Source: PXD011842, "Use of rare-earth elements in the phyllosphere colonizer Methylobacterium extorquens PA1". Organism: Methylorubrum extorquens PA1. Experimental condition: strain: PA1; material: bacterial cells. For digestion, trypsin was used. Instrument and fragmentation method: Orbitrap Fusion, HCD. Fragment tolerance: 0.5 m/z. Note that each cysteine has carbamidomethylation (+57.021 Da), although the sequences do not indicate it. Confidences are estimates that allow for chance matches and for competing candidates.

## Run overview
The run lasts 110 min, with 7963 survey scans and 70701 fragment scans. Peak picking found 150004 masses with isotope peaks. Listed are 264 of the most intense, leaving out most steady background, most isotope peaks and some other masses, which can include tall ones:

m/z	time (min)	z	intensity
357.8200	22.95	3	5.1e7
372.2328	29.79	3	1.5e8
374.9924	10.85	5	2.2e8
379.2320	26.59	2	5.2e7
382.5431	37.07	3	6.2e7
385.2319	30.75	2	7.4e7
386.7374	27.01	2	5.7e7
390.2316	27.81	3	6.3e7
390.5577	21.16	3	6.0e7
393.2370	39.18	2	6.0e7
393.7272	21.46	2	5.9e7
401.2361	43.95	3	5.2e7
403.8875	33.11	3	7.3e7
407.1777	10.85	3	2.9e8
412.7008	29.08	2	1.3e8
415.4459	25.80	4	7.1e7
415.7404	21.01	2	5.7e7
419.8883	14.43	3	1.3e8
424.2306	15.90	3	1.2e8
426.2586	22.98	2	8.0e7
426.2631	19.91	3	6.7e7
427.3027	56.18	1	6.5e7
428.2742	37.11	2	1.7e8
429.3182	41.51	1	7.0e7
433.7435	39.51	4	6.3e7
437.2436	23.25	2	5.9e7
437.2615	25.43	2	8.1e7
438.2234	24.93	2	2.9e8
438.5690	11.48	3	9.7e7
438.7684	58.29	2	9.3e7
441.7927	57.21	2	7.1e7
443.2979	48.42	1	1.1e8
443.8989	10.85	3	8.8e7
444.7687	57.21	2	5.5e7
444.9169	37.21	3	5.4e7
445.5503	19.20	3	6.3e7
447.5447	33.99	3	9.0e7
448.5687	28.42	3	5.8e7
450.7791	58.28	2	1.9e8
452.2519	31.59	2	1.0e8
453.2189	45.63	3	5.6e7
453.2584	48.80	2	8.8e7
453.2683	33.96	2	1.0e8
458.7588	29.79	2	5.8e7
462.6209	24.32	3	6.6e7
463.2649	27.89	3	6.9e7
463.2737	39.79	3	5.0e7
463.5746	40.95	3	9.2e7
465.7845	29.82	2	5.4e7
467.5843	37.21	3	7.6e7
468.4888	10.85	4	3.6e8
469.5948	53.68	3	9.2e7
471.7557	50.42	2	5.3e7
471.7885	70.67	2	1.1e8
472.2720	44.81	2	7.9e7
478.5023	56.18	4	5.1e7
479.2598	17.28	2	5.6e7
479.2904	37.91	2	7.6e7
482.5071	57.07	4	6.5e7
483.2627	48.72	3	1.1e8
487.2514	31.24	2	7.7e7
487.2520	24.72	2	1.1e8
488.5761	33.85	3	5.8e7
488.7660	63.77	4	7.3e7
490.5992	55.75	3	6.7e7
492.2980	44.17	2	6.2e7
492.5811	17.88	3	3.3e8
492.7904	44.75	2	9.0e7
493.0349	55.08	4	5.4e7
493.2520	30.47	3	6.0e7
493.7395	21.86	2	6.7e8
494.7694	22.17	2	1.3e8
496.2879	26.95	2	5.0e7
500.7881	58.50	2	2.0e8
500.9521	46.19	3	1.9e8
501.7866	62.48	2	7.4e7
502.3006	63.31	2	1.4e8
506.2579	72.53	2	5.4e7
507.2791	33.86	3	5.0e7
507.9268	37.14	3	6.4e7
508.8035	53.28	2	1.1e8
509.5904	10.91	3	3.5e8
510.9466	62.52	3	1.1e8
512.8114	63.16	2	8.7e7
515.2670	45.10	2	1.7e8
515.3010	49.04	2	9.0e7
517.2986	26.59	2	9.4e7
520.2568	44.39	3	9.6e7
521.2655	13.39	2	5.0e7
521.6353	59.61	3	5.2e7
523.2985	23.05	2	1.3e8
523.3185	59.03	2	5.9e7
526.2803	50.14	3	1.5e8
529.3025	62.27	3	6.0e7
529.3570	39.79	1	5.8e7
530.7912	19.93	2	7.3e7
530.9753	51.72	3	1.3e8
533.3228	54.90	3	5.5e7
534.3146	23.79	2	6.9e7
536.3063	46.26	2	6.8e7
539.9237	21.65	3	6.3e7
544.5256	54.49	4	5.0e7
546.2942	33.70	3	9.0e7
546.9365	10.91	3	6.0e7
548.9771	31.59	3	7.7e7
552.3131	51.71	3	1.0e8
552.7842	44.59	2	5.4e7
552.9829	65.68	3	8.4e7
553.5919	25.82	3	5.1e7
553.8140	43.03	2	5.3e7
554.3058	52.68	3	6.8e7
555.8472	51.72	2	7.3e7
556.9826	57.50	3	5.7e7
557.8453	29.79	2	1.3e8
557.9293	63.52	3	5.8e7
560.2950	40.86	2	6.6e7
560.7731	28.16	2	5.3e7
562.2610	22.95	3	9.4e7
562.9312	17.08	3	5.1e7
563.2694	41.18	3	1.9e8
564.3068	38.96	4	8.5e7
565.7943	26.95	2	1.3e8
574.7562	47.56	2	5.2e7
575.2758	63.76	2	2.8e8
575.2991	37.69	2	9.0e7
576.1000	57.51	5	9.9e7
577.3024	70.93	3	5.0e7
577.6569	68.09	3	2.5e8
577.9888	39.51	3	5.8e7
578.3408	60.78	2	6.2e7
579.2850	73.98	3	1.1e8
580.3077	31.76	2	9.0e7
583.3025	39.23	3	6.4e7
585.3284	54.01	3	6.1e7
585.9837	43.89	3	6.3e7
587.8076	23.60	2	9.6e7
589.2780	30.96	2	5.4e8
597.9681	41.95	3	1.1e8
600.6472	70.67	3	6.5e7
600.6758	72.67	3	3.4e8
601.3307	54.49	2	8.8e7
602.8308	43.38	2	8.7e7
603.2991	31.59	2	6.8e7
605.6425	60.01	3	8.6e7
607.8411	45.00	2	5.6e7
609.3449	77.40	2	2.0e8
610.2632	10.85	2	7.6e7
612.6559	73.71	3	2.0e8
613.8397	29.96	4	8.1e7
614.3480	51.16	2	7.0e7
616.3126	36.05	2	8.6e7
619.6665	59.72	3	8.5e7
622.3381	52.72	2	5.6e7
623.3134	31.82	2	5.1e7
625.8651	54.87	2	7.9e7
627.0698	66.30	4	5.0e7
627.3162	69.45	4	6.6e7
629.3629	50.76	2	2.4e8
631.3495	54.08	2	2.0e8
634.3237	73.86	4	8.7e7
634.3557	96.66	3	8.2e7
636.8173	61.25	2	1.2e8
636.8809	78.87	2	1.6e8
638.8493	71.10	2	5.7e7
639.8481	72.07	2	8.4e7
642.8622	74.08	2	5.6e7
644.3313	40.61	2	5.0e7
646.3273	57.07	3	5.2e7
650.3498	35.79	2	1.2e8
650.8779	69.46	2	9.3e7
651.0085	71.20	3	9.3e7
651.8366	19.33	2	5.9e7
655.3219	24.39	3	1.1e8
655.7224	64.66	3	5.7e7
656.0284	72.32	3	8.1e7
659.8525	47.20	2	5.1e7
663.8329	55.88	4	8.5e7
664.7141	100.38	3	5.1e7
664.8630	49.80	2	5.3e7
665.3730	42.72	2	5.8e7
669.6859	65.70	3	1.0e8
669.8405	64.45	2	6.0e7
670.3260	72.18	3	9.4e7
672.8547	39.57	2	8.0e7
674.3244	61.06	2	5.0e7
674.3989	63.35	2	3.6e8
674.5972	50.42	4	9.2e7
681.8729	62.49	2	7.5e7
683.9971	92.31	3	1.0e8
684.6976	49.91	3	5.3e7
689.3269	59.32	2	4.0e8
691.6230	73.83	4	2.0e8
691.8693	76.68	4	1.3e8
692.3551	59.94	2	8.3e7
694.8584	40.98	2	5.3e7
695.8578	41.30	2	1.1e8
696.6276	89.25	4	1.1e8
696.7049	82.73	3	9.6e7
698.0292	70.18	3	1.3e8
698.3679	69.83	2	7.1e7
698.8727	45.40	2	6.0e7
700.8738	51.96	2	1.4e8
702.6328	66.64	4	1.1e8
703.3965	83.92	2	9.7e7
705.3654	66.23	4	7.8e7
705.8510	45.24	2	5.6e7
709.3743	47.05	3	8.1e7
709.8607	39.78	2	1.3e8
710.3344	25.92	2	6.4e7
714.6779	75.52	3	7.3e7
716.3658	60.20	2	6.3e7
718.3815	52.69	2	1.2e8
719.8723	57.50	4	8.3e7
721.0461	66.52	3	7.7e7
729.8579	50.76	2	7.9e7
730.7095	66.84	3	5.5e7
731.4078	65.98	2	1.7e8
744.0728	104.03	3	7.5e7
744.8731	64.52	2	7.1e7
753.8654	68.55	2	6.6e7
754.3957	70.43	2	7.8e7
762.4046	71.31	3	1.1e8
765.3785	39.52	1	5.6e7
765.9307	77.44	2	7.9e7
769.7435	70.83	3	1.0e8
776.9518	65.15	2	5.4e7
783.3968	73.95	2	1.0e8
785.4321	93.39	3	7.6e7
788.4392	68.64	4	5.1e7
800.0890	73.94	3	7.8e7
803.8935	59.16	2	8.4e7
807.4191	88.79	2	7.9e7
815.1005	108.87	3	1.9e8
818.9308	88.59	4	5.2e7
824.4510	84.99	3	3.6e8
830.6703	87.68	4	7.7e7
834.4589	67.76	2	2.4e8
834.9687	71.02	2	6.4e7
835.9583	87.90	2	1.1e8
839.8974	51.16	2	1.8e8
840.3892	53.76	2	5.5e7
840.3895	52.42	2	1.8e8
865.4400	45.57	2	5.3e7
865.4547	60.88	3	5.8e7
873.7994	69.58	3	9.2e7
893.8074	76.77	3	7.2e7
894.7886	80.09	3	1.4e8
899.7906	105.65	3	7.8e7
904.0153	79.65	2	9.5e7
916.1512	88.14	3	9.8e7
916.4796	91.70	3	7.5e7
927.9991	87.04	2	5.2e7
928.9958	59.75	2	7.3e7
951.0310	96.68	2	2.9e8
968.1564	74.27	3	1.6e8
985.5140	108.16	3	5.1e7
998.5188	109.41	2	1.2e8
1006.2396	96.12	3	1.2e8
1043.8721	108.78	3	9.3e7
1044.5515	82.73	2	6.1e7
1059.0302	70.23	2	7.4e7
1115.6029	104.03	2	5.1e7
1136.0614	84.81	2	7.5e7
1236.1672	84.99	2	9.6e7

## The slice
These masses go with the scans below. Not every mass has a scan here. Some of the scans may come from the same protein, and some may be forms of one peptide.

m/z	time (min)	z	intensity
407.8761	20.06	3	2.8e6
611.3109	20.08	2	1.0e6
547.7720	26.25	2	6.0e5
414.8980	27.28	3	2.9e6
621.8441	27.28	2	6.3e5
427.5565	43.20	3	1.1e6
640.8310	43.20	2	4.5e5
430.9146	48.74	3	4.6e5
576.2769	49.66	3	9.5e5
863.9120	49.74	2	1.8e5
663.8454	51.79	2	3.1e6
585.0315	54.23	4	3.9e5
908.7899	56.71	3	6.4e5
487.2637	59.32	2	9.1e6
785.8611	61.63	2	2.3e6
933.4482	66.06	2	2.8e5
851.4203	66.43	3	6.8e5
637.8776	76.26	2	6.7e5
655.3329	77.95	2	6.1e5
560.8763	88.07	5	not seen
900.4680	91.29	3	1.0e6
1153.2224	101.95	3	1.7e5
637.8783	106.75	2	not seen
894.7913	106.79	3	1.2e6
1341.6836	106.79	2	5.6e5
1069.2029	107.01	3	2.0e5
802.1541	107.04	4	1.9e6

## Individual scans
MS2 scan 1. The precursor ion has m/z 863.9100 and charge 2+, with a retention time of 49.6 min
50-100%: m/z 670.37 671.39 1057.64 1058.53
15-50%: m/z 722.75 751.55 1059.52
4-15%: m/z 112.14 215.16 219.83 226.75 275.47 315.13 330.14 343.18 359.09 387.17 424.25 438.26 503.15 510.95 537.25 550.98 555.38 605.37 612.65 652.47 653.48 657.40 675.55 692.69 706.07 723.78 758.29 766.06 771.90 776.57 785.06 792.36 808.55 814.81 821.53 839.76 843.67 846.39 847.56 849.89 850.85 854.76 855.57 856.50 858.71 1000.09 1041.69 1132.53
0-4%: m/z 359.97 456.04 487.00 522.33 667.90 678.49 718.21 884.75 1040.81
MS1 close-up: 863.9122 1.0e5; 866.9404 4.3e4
Ion assignments: {"670.37": "y6", "657.40": "b7", "843.67": "b8 +W", "1057.64": "b10 +VD", "652.47": "y6-H2O", "555.38": "y5-H2O or y10-H2O++", "671.39": "y6 13C"}
Putative IDs:
1) RSDGAIGWVDPPGERD [fairly confident, 90%]
From: Ribosome hibernation promoting factor (raiA, A0A1S1P060, Methylorubrum extorquens)

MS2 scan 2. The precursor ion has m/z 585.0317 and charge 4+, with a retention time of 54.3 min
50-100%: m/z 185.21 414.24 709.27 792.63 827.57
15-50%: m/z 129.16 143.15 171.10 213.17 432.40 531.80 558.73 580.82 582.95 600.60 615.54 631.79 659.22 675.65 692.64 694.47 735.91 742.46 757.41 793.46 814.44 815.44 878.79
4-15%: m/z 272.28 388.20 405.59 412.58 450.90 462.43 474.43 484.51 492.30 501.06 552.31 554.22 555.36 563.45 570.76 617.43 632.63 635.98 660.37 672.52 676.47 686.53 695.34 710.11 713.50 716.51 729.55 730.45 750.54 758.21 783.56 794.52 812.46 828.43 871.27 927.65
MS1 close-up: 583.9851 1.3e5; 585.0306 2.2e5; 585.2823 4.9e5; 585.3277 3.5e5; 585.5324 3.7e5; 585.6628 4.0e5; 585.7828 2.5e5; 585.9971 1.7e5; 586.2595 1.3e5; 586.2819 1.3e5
Ion assignments: {"432.40": "y4", "563.45": "y5 +M", "694.47": "y6 +M", "582.95": "y10++", "878.79": "y15++", "631.79": "y16+++ +H", "213.17": "b2 +IV", "185.21": "a2", "675.65": "y17+++ or y12++", "709.27": "b12++ or y18+++", "580.82": "precursor-H2O++++", "695.34": "y6 13C"}
Putative IDs:
1) IVTMHEFEDAKDKVMMGAER [confident, 99%]
From: ATP-dependent zinc metalloprotease FtsH (ftsH, A0A1S1P8X0, Methylorubrum extorquens)

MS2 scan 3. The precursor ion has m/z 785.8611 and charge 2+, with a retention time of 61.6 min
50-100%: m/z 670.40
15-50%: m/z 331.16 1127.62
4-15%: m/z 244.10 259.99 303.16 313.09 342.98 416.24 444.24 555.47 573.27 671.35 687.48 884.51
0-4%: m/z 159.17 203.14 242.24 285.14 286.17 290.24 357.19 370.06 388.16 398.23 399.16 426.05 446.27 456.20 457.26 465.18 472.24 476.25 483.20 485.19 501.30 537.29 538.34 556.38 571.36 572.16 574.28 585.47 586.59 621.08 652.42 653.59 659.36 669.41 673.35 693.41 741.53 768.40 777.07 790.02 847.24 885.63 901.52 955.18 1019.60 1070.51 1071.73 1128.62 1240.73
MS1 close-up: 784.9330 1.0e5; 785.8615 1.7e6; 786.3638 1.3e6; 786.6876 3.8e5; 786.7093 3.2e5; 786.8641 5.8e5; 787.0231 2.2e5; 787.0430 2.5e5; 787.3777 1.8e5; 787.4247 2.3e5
Relative to scan 1, the neutral mass is about 156.10 Da lighter. The peaks in common include scan 1's y6. Shifted by that mass: that scan's b7 to 501.30 (b6 here), b8 to 687.48 (b7 here), b10 to 901.52 (b9 here).
Ion assignments: {"290.24": "y2 +RD", "476.25": "y4 +GE", "573.27": "y5 +P", "670.40": "y6 +P", "884.51": "y8 +VD", "1070.51": "y9 +W", "1127.62": "y10 +G", "1240.73": "y11 +I", "203.14": "b2 +SD", "259.99": "b3 +G", "331.16": "b4 +A", "444.24": "b5 +I", "501.30": "b6 +G", "687.48": "b7 +W", "901.52": "b9 +VD", "652.42": "y6-H2O", "242.24": "b3-H2O", "313.09": "b4-H2O", "483.20": "b6-H2O", "303.16": "a4", "416.24": "a5", "659.36": "a7", "777.07": "precursor-H2O++", "159.17": "imm. W", "671.35": "y6 13C", "885.63": "y8 13C", "1128.62": "y10 13C"}
Putative IDs:
1) SDGAIGWVDPPGERD [confident, 99%]
From: Ribosome hibernation promoting factor (raiA, A0A1S1P060, Methylorubrum extorquens)

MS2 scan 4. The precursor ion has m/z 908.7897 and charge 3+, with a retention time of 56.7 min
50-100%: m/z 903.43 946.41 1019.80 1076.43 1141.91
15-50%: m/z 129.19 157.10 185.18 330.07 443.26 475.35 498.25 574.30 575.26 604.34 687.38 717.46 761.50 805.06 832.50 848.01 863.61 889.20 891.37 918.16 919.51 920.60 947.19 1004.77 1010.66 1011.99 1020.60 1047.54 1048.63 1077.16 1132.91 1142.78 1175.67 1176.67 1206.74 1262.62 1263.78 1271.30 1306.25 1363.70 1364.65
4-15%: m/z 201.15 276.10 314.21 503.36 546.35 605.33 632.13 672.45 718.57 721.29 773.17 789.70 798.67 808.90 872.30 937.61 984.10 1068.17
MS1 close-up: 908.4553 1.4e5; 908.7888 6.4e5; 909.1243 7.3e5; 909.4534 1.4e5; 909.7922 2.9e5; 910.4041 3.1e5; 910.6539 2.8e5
Ion assignments: {"276.10": "y2 +TR", "475.35": "y4 +QA", "604.34": "y5 +E", "717.46": "y6 +I", "832.50": "y7 +D", "919.51": "y8 +S", "1047.54": "y9 +Q", "1175.67": "y11 +GA", "1363.70": "y13 +TS", "946.41": "y18++", "1019.80": "y19++ +F", "1076.43": "y20++ +I", "1141.91": "y21++ +M", "761.50": "y21+++", "1306.25": "y24++ +AEE", "185.18": "b2 +IA", "314.21": "b3 +E", "443.26": "b4 +E", "574.30": "b5 +M", "687.38": "b6 +I", "891.37": "b8 +FG", "1004.77": "b19++", "1010.66": "y19-H2O++", "672.45": "b12-H2O++", "546.35": "a5", "157.10": "a2 or y1-H2O", "632.13": "y12++ or b11++", "1262.62": "y12 or b11", "605.33": "y5 13C", "718.57": "y6 13C", "1364.65": "y13 13C"}
Putative IDs:
1) IAEEMIFGKDKVTSGAQSDIEQATR [confident, 99%]
From: ATP-dependent zinc metalloprotease FtsH (ftsH, A0A1S1P8X0, Methylorubrum extorquens)

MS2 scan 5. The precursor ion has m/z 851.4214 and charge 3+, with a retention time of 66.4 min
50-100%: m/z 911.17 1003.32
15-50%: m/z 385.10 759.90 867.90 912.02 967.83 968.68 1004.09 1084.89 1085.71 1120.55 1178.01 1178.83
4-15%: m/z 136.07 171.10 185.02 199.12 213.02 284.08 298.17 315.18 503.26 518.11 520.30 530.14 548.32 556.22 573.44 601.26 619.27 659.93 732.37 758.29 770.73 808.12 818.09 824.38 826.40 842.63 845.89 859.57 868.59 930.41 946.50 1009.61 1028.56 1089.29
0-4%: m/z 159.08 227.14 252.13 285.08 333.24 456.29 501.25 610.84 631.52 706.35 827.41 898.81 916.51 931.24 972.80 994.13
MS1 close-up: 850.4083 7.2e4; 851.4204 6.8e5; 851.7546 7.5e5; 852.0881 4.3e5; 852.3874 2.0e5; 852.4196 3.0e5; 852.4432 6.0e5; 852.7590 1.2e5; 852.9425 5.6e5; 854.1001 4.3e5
Ion assignments: {"659.93": "y11++", "824.38": "y14++ +EAQ", "867.90": "y15++ +S", "911.17": "y16++ +S", "967.83": "y17++ +I", "1003.32": "y18++ +A", "1084.89": "y19++ +Y", "1120.55": "y20++ +A", "1178.01": "y21++ +D", "199.12": "b2 +TP", "385.10": "b4 +DA", "548.32": "b5 +Y", "619.27": "b6 +A", "732.37": "b7 +I", "530.14": "b5-H2O", "601.26": "b6-H2O", "171.10": "a2", "520.30": "a5", "136.07": "imm. Y"}
Putative IDs:
1) TPDAYAISSEAQSRPEPYGIMLR [fairly confident, 90%]
From: Amino acid ABC transporter substrate-binding protein (BK022_20160, A0A1S1P2L0, Methylorubrum extorquens)

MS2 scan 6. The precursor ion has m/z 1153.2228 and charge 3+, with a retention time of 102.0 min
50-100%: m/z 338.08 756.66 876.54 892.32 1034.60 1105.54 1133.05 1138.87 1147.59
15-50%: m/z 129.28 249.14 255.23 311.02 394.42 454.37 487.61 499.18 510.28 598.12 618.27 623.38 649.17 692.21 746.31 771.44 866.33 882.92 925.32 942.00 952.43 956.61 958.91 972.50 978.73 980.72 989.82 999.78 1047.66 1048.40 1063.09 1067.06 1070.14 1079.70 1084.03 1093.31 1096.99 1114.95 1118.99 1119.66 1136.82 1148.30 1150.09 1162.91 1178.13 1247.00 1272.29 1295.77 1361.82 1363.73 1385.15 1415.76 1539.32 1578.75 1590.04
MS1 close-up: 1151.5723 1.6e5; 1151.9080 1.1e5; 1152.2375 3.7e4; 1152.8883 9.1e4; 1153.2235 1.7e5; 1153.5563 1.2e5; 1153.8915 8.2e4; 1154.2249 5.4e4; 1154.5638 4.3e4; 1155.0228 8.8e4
Ion assignments: nothing assigned
Putative IDs: no reliable match

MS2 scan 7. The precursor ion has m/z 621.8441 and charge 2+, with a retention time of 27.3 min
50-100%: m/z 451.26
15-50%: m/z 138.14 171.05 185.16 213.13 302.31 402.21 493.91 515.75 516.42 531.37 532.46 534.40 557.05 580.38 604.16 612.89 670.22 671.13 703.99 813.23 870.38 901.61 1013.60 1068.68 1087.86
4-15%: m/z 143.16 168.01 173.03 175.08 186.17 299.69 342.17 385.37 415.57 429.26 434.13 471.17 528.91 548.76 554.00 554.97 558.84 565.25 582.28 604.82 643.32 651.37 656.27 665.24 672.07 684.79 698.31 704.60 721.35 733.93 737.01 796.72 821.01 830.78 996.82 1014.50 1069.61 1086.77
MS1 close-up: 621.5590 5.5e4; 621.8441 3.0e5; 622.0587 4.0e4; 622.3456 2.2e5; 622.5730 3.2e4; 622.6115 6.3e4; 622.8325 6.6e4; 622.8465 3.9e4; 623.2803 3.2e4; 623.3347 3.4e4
Ion assignments: {"175.08": "y1 +R", "402.21": "y3 +AR", "531.37": "y4 +E", "901.61": "y8", "451.26": "y8++", "515.75": "y9++ +E", "213.13": "b2 +LV", "342.17": "b3 +E", "1068.68": "b10", "1013.60": "y9-NH3", "185.16": "a2", "385.37": "a4 or y3-NH3", "565.25": "b6-H2O or y10++", "612.89": "precursor-H2O++", "1014.50": "y9-NH3 13C", "1069.61": "b10 13C"}
Putative IDs:
1) LVEAGLEEARR [confident, 99%]
From: ATP-dependent zinc metalloprotease FtsH (ftsH, A0A1S1P8X0, Methylorubrum extorquens)

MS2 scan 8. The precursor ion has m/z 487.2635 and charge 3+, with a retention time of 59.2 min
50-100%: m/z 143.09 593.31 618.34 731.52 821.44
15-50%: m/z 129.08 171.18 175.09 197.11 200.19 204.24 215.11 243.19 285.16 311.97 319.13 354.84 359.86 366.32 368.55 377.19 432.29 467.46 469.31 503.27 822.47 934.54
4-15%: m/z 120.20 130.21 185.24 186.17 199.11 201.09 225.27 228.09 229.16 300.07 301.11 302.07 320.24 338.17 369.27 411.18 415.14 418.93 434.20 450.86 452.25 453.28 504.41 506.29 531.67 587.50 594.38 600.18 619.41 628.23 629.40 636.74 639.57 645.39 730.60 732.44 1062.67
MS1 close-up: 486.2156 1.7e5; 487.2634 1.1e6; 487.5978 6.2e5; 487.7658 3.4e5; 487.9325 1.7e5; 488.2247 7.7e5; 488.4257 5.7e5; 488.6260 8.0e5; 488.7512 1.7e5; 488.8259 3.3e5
Ion assignments: {"175.09": "y1 +R", "377.19": "y3 +AM", "506.29": "y4 +E", "593.31": "y5 +S", "821.44": "y7 +PM", "411.18": "y7++", "934.54": "y8 +L", "1062.67": "y9 +K", "531.67": "y9++", "645.39": "y11++ +NL", "171.18": "b2 +GI", "285.16": "b3 +N", "639.57": "b6 +LKL", "434.20": "b8++ +PM", "359.86": "b7-H2O++", "143.09": "a2", "594.38": "y5 13C", "822.47": "y7 13C"}
Putative IDs:
1) GINLKLPMSEAMR [confident, 99%]
From: Amino acid ABC transporter substrate-binding protein (BK022_20160, A0A1S1P2L0, Methylorubrum extorquens)

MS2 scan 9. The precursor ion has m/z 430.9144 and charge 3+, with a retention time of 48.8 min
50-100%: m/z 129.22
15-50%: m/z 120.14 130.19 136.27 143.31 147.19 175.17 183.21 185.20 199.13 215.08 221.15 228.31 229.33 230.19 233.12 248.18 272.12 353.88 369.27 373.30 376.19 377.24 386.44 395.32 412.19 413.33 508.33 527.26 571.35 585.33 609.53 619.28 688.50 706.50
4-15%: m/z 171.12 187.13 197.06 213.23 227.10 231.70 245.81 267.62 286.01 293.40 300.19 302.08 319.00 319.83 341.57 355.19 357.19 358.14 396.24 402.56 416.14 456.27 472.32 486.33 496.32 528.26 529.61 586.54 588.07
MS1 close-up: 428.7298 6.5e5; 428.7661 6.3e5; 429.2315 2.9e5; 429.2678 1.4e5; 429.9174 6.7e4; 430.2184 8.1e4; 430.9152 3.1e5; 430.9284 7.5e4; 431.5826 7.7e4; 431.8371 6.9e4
Ion assignments: {"147.19": "y1 +K", "248.18": "y2 +T", "395.32": "y3 +F", "508.33": "y4 +I", "609.53": "y5 +T", "706.50": "y6 +P", "353.88": "y6++", "228.31": "b2 +VK", "357.19": "b3 +E", "585.33": "b5 +LD", "293.40": "b5++", "129.22": "y1-H2O", "120.14": "imm. F", "396.24": "y3 13C"}
Putative IDs:
1) VKELDPTIFTK [fairly confident, 95%]
From: Lipoyl synthase (lipA, A9W6I4, Methylorubrum extorquens)

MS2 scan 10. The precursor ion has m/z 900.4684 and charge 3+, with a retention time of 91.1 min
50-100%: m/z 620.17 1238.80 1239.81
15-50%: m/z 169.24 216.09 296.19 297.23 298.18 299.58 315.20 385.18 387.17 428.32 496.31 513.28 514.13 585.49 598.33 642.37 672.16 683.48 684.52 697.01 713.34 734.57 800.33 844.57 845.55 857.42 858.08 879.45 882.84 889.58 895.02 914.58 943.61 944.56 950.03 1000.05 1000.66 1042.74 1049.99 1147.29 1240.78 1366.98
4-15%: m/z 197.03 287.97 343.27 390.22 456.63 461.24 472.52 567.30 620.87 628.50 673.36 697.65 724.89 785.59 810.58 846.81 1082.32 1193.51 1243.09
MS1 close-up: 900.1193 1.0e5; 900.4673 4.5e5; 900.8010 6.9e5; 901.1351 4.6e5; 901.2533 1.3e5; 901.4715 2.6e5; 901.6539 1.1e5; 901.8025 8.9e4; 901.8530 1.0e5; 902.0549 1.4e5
Ion assignments: {"390.22": "y4", "461.24": "y5 +A", "598.33": "y6 +H", "697.65": "y7 +V", "844.57": "y8 +F", "943.61": "y9 +V", "472.52": "y9++", "1042.74": "y10 +V", "1238.80": "y12 +PV", "620.17": "y12++", "1366.98": "y14 +GA", "456.63": "y14+++", "734.57": "y15++ +T", "800.33": "y16++ +M", "857.42": "y17++ +D", "1000.05": "y20++ +TAL", "1049.99": "y21++ +V", "1193.51": "y24++ +SEA", "1243.09": "y25++ +V", "216.09": "b2 +QS", "315.20": "b3 +V", "385.18": "b4-NH3", "513.28": "b5-H2O", "585.49": "b6-NH3", "683.48": "b7-H2O", "845.55": "y8 13C", "944.56": "y9 13C", "1239.81": "y12 13C"}
Putative IDs:
1) QSVSEAVTALDMTGAPVVVFVHAGTGR [confident, 99%]
From: Ribosome hibernation promoting factor (raiA, A0A1S1P060, Methylorubrum extorquens)

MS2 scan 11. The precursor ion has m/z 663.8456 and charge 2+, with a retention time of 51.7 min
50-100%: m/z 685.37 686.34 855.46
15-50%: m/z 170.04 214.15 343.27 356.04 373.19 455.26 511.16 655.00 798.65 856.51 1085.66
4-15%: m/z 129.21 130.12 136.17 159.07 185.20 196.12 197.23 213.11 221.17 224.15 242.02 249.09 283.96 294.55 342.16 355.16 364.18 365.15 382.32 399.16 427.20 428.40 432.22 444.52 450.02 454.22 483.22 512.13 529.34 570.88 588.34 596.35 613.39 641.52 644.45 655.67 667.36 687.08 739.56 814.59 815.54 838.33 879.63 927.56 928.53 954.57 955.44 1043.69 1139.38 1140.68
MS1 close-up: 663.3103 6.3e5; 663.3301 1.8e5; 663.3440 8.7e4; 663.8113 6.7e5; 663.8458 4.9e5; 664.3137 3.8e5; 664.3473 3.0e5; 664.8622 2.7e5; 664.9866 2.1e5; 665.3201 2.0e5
Ion assignments: {"432.22": "y4", "644.45": "y6 +PD", "855.46": "y8 +PN", "428.40": "y8++", "954.57": "y9 +V", "1085.66": "y10 +M", "242.02": "b2 +QI", "373.19": "b3 +M", "529.34": "y5-H2O", "838.33": "y8-NH3", "224.15": "b2-H2O", "355.16": "b3-H2O", "356.04": "b3-NH3", "454.22": "b4-H2O", "455.26": "b4-NH3", "214.15": "a2 or y2-H2O", "655.00": "precursor-H2O++", "856.51": "y8 13C", "955.44": "y9 13C"}
Putative IDs:
1) QIMVPNPDVTGR [fairly confident, 90%]
From: ATP-dependent zinc metalloprotease FtsH (ftsH, A0A1S1P8X0, Methylorubrum extorquens)

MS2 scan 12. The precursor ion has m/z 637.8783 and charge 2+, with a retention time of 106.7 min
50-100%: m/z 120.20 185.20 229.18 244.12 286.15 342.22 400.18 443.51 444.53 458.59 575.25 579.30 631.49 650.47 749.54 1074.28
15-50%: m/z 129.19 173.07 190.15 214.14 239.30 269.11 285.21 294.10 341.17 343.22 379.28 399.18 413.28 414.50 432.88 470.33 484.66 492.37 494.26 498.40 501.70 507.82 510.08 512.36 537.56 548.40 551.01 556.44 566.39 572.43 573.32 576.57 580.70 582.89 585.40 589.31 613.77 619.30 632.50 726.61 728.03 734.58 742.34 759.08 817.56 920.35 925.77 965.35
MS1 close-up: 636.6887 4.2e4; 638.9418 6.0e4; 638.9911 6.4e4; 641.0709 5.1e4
Ion assignments: {"379.28": "y3 +FGR", "492.37": "y4 +L", "579.30": "y5 +S", "650.47": "y6 +A", "749.54": "y7 +V", "185.20": "b2 +AL", "413.28": "b4 +VE", "214.14": "y2-H2O", "120.20": "imm. F"}
Putative IDs:
1) ALVELVASLFGR [confident, 99%]
From: Arginase (BK022_17105, A0A1S1P3N3, Methylorubrum extorquens)

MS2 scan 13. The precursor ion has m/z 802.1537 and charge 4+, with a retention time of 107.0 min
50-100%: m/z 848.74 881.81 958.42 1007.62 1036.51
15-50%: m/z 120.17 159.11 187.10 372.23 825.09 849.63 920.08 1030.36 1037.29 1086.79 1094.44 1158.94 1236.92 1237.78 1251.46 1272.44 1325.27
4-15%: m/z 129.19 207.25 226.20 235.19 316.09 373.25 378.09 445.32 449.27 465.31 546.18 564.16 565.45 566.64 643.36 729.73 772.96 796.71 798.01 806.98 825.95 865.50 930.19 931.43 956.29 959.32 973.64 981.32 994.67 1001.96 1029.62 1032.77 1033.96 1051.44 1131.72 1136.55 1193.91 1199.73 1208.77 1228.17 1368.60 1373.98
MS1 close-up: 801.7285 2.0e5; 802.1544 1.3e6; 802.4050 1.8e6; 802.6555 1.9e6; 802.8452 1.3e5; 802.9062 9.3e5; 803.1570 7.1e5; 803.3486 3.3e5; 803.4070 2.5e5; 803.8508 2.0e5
Ion assignments: {"372.23": "y3 +PQK", "643.36": "y5 +RD", "1032.77": "y8 +EFL", "1131.72": "y9 +V", "1373.98": "y11 +EI", "865.50": "y14++ +DLQ", "930.19": "y15++ +E", "1094.44": "y18++ +EAK", "1158.94": "y19++ +E", "772.96": "y19+++", "1236.92": "y21++ +GV", "825.09": "y21+++", "1272.44": "y22++ +A", "848.74": "y22+++", "881.81": "y23+++ +V", "920.08": "y24+++ +D", "958.42": "y25+++ +D", "1007.62": "y26+++ +F", "1036.51": "y27+++ +S", "187.10": "b2 +VS", "449.27": "b4 +FD", "564.16": "b5 +D", "796.71": "b15++", "981.32": "b18++ +LQE", "129.19": "y1-H2O", "1030.36": "y27-H2O+++", "316.09": "b3-H2O", "546.18": "b5-H2O", "159.11": "a2", "798.01": "precursor-H2O++++", "120.17": "imm. F", "373.25": "y3 13C", "1033.96": "y8 13C"}
Putative IDs:
1) VSFDDVAGVEEAKEDLQEIVEFLRDPQK [confident, 99%]
From: ATP-dependent zinc metalloprotease FtsH (ftsH, A0A1S1P8X0, Methylorubrum extorquens)

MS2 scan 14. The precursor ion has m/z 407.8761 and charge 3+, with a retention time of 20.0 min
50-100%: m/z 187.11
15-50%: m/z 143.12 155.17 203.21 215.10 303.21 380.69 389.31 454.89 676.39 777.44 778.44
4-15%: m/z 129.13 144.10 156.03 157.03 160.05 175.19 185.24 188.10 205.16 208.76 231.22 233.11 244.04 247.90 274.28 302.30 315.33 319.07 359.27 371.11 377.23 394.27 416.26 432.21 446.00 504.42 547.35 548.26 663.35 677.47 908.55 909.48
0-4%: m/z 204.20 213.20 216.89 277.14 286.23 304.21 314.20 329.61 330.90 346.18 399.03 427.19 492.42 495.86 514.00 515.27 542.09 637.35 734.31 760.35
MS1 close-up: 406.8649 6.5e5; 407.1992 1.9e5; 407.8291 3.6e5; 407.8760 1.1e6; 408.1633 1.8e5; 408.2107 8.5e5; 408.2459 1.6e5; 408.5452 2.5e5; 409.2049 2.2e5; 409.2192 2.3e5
Ion assignments: {"175.19": "y1 +R", "303.21": "y2 +K", "432.21": "y3 +E", "547.35": "y4 +D", "676.39": "y5 +E", "777.44": "y6 +T", "389.31": "y6++", "908.55": "y7 +M", "454.89": "y7++", "504.42": "y8++ +V", "215.10": "b2 +TL", "314.20": "b3 +V", "187.11": "a2", "380.69": "y6-NH3++ or y6-H2O++", "548.26": "y4 13C", "677.47": "y5 13C", "778.44": "y6 13C", "909.48": "y7 13C"}
Putative IDs:
1) TLVMTEDEKR [confident, 99%]
From: ATP-dependent zinc metalloprotease FtsH (ftsH, A0A1S1P8X0, Methylorubrum extorquens)

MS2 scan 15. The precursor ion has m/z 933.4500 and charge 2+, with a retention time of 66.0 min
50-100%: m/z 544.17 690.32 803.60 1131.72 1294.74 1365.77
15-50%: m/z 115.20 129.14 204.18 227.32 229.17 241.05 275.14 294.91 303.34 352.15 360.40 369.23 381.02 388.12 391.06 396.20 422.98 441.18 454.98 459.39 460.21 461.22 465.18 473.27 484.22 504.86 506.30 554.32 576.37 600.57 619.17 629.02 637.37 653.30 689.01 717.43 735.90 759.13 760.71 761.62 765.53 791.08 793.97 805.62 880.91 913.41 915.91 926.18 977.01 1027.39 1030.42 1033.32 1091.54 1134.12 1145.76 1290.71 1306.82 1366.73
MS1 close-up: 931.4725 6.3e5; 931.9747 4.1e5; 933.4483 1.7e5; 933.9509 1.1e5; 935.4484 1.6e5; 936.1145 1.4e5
Ion assignments: {"204.18": "y2 +GK", "275.14": "y3 +A", "461.22": "y5 +AD", "576.37": "y6 +D", "690.32": "y7 +N", "803.60": "y8 +L", "1131.72": "y11 +SQL", "1294.74": "y12 +Y", "1365.77": "y13 +A", "115.20": "b2 +GG", "388.12": "b5 +GSE", "1290.71": "b13", "129.14": "y1-H2O", "241.05": "b4-H2O", "554.32": "b7-H2O", "717.43": "b8-H2O", "473.27": "a6", "1366.73": "y13 13C"}
Putative IDs:
1) GGGSEIAYSQLLNDADAGK [confident, 99%]
From: ATP-dependent zinc metalloprotease FtsH (ftsH, A0A1S1P8X0, Methylorubrum extorquens)

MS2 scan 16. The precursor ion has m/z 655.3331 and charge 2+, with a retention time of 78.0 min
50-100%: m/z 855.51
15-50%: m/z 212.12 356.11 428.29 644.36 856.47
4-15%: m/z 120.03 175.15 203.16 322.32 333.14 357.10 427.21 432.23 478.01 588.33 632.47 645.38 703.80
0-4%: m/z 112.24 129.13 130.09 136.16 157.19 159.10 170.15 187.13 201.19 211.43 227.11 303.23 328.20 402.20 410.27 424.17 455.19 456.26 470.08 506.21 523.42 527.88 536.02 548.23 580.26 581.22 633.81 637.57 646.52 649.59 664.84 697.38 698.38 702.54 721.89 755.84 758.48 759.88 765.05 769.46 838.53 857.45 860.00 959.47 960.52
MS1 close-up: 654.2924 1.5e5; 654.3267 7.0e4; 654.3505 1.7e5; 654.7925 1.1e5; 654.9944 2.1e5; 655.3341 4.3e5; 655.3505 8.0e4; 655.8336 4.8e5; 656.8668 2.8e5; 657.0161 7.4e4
Compared with scan 11, this peptide measures about 17.03 Da lighter. The peaks in common include that scan's y4, y6, y8 and y8++. Shifted by that mass: that scan's b3 to 356.11.
Ion assignments: {"175.15": "y1 +R", "333.14": "y3 +TG", "432.23": "y4 +V", "644.36": "y6 +PD", "855.51": "y8 +PN", "428.29": "y8++", "356.11": "b3 +[Gln->pyro-Glu]-QIM", "455.19": "b4 +V", "959.47": "b9-H2O", "328.20": "a3", "427.21": "a4", "357.10": "b3 13C", "645.38": "y6 13C", "856.47": "y8 13C"}
Putative IDs:
1) [Gln->pyro-Glu]-QIMVPNPDVTGR [confident, 99%]
From: ATP-dependent zinc metalloprotease FtsH (ftsH, A0A1S1P8X0, Methylorubrum extorquens)

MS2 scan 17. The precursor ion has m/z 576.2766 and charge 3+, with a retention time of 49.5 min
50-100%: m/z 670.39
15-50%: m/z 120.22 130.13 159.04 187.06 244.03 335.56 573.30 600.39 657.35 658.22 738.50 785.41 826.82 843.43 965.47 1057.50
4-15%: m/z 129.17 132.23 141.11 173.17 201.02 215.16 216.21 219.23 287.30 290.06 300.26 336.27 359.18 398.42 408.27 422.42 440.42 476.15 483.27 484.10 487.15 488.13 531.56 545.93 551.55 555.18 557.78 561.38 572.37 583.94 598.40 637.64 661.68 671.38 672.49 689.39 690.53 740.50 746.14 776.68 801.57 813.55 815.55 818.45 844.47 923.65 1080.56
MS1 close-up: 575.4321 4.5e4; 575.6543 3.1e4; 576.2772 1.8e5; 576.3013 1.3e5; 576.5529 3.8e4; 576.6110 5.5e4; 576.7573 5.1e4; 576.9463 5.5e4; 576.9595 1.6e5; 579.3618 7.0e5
Same neutral mass as scan 1, at another charge and at about the same time. Shared peaks include that scan's b7, b8, b10 and y6.
Ion assignments: {"290.06": "y2 +RD", "476.15": "y4 +GE", "573.30": "y5 +P", "287.30": "y5++", "670.39": "y6 +P", "335.56": "y6++", "785.41": "y7 +D", "359.18": "b3 +RSD", "487.15": "b5 +GA", "600.39": "b6 +I", "657.35": "b7 +G", "843.43": "b8 +W", "422.42": "b8++", "1057.50": "b10 +VD", "129.17": "a1", "216.21": "a2", "572.37": "a6", "244.03": "b2 or b5++", "555.18": "y5-H2O or y10-H2O++", "159.04": "imm. W", "658.22": "b7 13C", "671.38": "y6 13C", "844.47": "b8 13C"}
Putative IDs:
1) RSDGAIGWVDPPGERD [confident, 99%]
From: Ribosome hibernation promoting factor (raiA, A0A1S1P060, Methylorubrum extorquens)

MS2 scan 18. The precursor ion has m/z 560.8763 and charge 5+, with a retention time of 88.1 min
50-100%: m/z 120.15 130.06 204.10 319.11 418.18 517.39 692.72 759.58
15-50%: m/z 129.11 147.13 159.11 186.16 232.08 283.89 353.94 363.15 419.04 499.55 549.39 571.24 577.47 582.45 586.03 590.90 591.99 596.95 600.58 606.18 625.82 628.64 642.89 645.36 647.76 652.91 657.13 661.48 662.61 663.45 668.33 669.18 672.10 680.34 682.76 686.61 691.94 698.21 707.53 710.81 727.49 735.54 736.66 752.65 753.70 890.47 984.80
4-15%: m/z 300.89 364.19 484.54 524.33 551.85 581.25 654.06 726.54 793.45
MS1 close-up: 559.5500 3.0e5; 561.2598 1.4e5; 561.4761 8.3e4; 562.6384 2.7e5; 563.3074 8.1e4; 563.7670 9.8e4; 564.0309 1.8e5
Ion assignments: nothing assigned
Putative IDs: unidentified

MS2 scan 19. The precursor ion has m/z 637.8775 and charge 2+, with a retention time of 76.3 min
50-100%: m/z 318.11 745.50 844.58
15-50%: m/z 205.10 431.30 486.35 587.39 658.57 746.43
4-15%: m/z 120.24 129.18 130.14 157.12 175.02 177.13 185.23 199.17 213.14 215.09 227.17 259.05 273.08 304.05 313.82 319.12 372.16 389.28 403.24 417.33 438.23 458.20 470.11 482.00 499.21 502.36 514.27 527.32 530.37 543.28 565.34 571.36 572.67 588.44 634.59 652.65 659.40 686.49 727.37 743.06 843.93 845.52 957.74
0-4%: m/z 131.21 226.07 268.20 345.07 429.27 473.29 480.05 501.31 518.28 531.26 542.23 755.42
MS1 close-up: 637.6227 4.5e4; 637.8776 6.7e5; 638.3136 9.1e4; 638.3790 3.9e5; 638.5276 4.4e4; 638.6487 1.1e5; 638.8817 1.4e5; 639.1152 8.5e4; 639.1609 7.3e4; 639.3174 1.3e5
Ion assignments: {"389.28": "y3 +LTR", "486.35": "y4 +P", "587.39": "y5 +T", "658.57": "y6 +A", "745.50": "y7 +S", "844.58": "y8 +V", "957.74": "y9 +L", "205.10": "b2 +GF", "318.11": "b3 +L", "431.30": "b4 +L", "530.37": "b5 +V", "157.12": "y1-H2O", "727.37": "y7-H2O", "177.13": "a2", "403.24": "a4", "502.36": "a5", "120.24": "imm. F", "588.44": "y5 13C", "659.40": "y6 13C", "746.43": "y7 13C", "845.52": "y8 13C"}
Putative IDs:
1) GFLLVSATPLTR [confident, 99%]
From: Lipoyl synthase (lipA, A9W6I4, Methylorubrum extorquens)

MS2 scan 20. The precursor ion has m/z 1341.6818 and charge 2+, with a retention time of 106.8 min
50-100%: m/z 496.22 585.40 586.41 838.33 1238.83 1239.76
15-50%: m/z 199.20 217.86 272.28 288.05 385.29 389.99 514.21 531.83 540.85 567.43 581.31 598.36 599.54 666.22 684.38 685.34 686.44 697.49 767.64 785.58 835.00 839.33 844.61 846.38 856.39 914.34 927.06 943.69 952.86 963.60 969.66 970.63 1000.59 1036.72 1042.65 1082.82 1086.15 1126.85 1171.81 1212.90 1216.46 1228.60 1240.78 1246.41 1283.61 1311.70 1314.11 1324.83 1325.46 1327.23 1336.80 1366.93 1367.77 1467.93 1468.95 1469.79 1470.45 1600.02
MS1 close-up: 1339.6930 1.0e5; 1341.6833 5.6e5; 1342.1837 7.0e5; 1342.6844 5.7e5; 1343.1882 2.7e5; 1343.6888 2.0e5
Compared with scan 10, this peptide measures about 17.03 Da lighter. Shared peaks include that scan's y6, y7, y8, y9, y10, y12 and y14. Moved by the same mass: scan 10's b2 to 199.20.
Ion assignments: {"598.36": "y6", "697.49": "y7 +V", "844.61": "y8 +F", "943.69": "y9 +V", "1042.65": "y10 +V", "1238.83": "y12 +PV", "1366.93": "y14 +GA", "1467.93": "y15 +T", "914.34": "y18++ +LDM", "199.20": "b2 +[Gln->pyro-Glu]-QS", "385.29": "b4 +VS", "514.21": "b5 +E", "585.40": "b6 +A", "684.38": "b7 +V", "785.58": "b8 +T", "856.39": "b9 +A", "969.66": "b10 +L", "496.22": "b5-H2O", "567.43": "b6-H2O", "666.22": "b7-H2O", "767.64": "b8-H2O", "586.41": "b6 13C", "1367.77": "y14 13C", "1468.95": "y15 13C"}
Putative IDs:
1) [Gln->pyro-Glu]-QSVSEAVTALDMTGAPVVVFVHAGTGR [confident, 99%]
From: Ribosome hibernation promoting factor (raiA, A0A1S1P060, Methylorubrum extorquens)

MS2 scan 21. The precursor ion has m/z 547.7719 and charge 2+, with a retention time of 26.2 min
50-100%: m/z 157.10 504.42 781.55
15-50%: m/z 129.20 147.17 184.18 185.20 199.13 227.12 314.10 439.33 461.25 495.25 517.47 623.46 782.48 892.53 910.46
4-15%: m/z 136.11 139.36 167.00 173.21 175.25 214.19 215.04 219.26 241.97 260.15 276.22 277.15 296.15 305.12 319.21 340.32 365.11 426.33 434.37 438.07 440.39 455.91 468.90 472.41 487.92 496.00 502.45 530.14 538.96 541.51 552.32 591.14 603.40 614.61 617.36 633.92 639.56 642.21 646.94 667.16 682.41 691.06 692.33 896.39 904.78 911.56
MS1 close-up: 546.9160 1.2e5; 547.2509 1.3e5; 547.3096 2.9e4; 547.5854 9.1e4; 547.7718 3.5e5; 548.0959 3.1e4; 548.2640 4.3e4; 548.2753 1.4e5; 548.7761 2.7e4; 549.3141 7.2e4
Ion assignments: {"147.17": "y1 +K", "276.22": "y2 +E", "439.33": "y3 +Y", "552.32": "y4 +L", "623.46": "y5 +A", "781.55": "y7 +GT", "910.46": "y8 +E", "455.91": "y8++", "504.42": "y9++ +P", "185.20": "b2 +SP", "314.10": "b3 +E", "472.41": "b5 +GT", "129.20": "y1-H2O", "892.53": "y8-H2O", "296.15": "b3-H2O", "157.10": "a2", "538.96": "precursor-H2O++", "136.11": "imm. Y", "440.39": "y3 13C", "782.48": "y7 13C", "911.56": "y8 13C"}
Putative IDs:
1) SPEGTALYEK [confident, 99%]
From: Amino acid ABC transporter substrate-binding protein (BK022_20160, A0A1S1P2L0, Methylorubrum extorquens)

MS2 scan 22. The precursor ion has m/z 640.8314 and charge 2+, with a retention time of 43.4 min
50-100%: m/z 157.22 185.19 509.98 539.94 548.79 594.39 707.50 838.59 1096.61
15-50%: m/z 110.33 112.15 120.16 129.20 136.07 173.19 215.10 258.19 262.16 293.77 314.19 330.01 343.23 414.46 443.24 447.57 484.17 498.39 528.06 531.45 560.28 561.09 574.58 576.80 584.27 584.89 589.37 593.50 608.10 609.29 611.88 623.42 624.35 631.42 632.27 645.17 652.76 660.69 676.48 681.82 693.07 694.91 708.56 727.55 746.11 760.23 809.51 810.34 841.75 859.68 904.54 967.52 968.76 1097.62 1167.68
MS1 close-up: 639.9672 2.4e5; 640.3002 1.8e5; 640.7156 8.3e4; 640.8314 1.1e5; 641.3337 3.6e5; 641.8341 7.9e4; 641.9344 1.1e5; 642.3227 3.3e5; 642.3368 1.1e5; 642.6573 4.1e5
Against scan 4, the neutral mass is about 1443.70 Da lighter. Shared peaks include that scan's b2, b3 and b4. Shifted by that mass, divided by the ion's charge: that scan's y24++ to 584.27 (y10++ here).
Ion assignments: {"262.16": "y2 +DK", "594.39": "y5 +FGK", "707.50": "y6 +I", "838.59": "y7 +M", "967.52": "y8 +E", "1096.61": "y9 +E", "548.79": "y9++", "1167.68": "y10 +A", "584.27": "y10++", "185.19": "b2 +IA", "314.19": "b3 +E", "443.24": "b4 +E", "129.20": "y1-H2O", "157.22": "a2", "120.16": "imm. F", "708.56": "y6 13C", "1097.62": "y9 13C"}
Putative IDs:
1) IAEEMIFGKDK [confident, 99%]
From: ATP-dependent zinc metalloprotease FtsH (ftsH, A0A1S1P8X0, Methylorubrum extorquens)

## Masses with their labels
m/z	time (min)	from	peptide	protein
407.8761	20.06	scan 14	TLVMTEDEKR	ftsH
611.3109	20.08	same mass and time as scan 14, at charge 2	TLVMTEDEKR	ftsH
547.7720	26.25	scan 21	SPEGTALYEK	Amino acid ABC transporter substrate-binding protein (A0A1S1P2L0)
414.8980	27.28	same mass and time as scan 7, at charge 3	LVEAGLEEARR	ftsH
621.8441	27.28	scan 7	LVEAGLEEARR	ftsH
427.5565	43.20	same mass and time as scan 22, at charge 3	IAEEMIFGKDK	ftsH
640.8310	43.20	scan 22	IAEEMIFGKDK	ftsH
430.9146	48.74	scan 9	VKELDPTIFTK	lipA
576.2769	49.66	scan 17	RSDGAIGWVDPPGERD	raiA
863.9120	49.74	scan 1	RSDGAIGWVDPPGERD	raiA
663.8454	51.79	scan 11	QIMVPNPDVTGR	ftsH
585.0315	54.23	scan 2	IVTMHEFEDAKDKVMMGAER	ftsH
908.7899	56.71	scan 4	IAEEMIFGKDKVTSGAQSDIEQATR	ftsH
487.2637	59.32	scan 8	GINLKLPMSEAMR	Amino acid ABC transporter substrate-binding protein (A0A1S1P2L0)
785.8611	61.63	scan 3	SDGAIGWVDPPGERD	raiA
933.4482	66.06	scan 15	GGGSEIAYSQLLNDADAGK	ftsH
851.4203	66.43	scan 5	TPDAYAISSEAQSRPEPYGIMLR	Amino acid ABC transporter substrate-binding protein (A0A1S1P2L0)
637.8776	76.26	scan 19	GFLLVSATPLTR	lipA
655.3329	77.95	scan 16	[Gln->pyro-Glu]-QIMVPNPDVTGR	ftsH
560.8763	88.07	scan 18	unlabelled	-
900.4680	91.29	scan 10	QSVSEAVTALDMTGAPVVVFVHAGTGR	raiA
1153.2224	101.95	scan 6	unlabelled	-
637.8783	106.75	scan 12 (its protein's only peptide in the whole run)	ALVELVASLFGR	Arginase (A0A1S1P3N3) (rests on one peptide)
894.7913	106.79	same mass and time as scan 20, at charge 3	[Gln->pyro-Glu]-QSVSEAVTALDMTGAPVVVFVHAGTGR	raiA
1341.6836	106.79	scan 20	[Gln->pyro-Glu]-QSVSEAVTALDMTGAPVVVFVHAGTGR	raiA
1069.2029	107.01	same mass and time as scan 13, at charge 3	VSFDDVAGVEEAKEDLQEIVEFLRDPQK	ftsH
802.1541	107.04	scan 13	VSFDDVAGVEEAKEDLQEIVEFLRDPQK	ftsH

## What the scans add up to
- Scans 1, 3, 10, 17 and 20: 3 peptides of Ribosome hibernation promoting factor (raiA, A0A1S1P060, Methylorubrum extorquens). These scans cover residues 154-180 and 187-202 of its 202 residues.
- Scans 2, 4, 7, 11, 13, 14, 15, 16 and 22: 8 peptides of ATP-dependent zinc metalloprotease FtsH (ftsH, A0A1S1P8X0, Methylorubrum extorquens). These scans cover residues 32-50, 153-180, 320-331, 383-402, 404-413, 478-502 and 556-566 of its 642 residues.
- Scans 5, 8 and 21: 3 peptides of Amino acid ABC transporter substrate-binding protein (BK022_20160, A0A1S1P2L0, Methylorubrum extorquens). These scans cover residues 215-237, 257-266 and 276-288 of its 303 residues.
- Scans 9 and 19: 2 peptides of Lipoyl synthase (lipA, A9W6I4, Methylorubrum extorquens). These scans cover residues 220-230 and 294-305 of its 339 residues.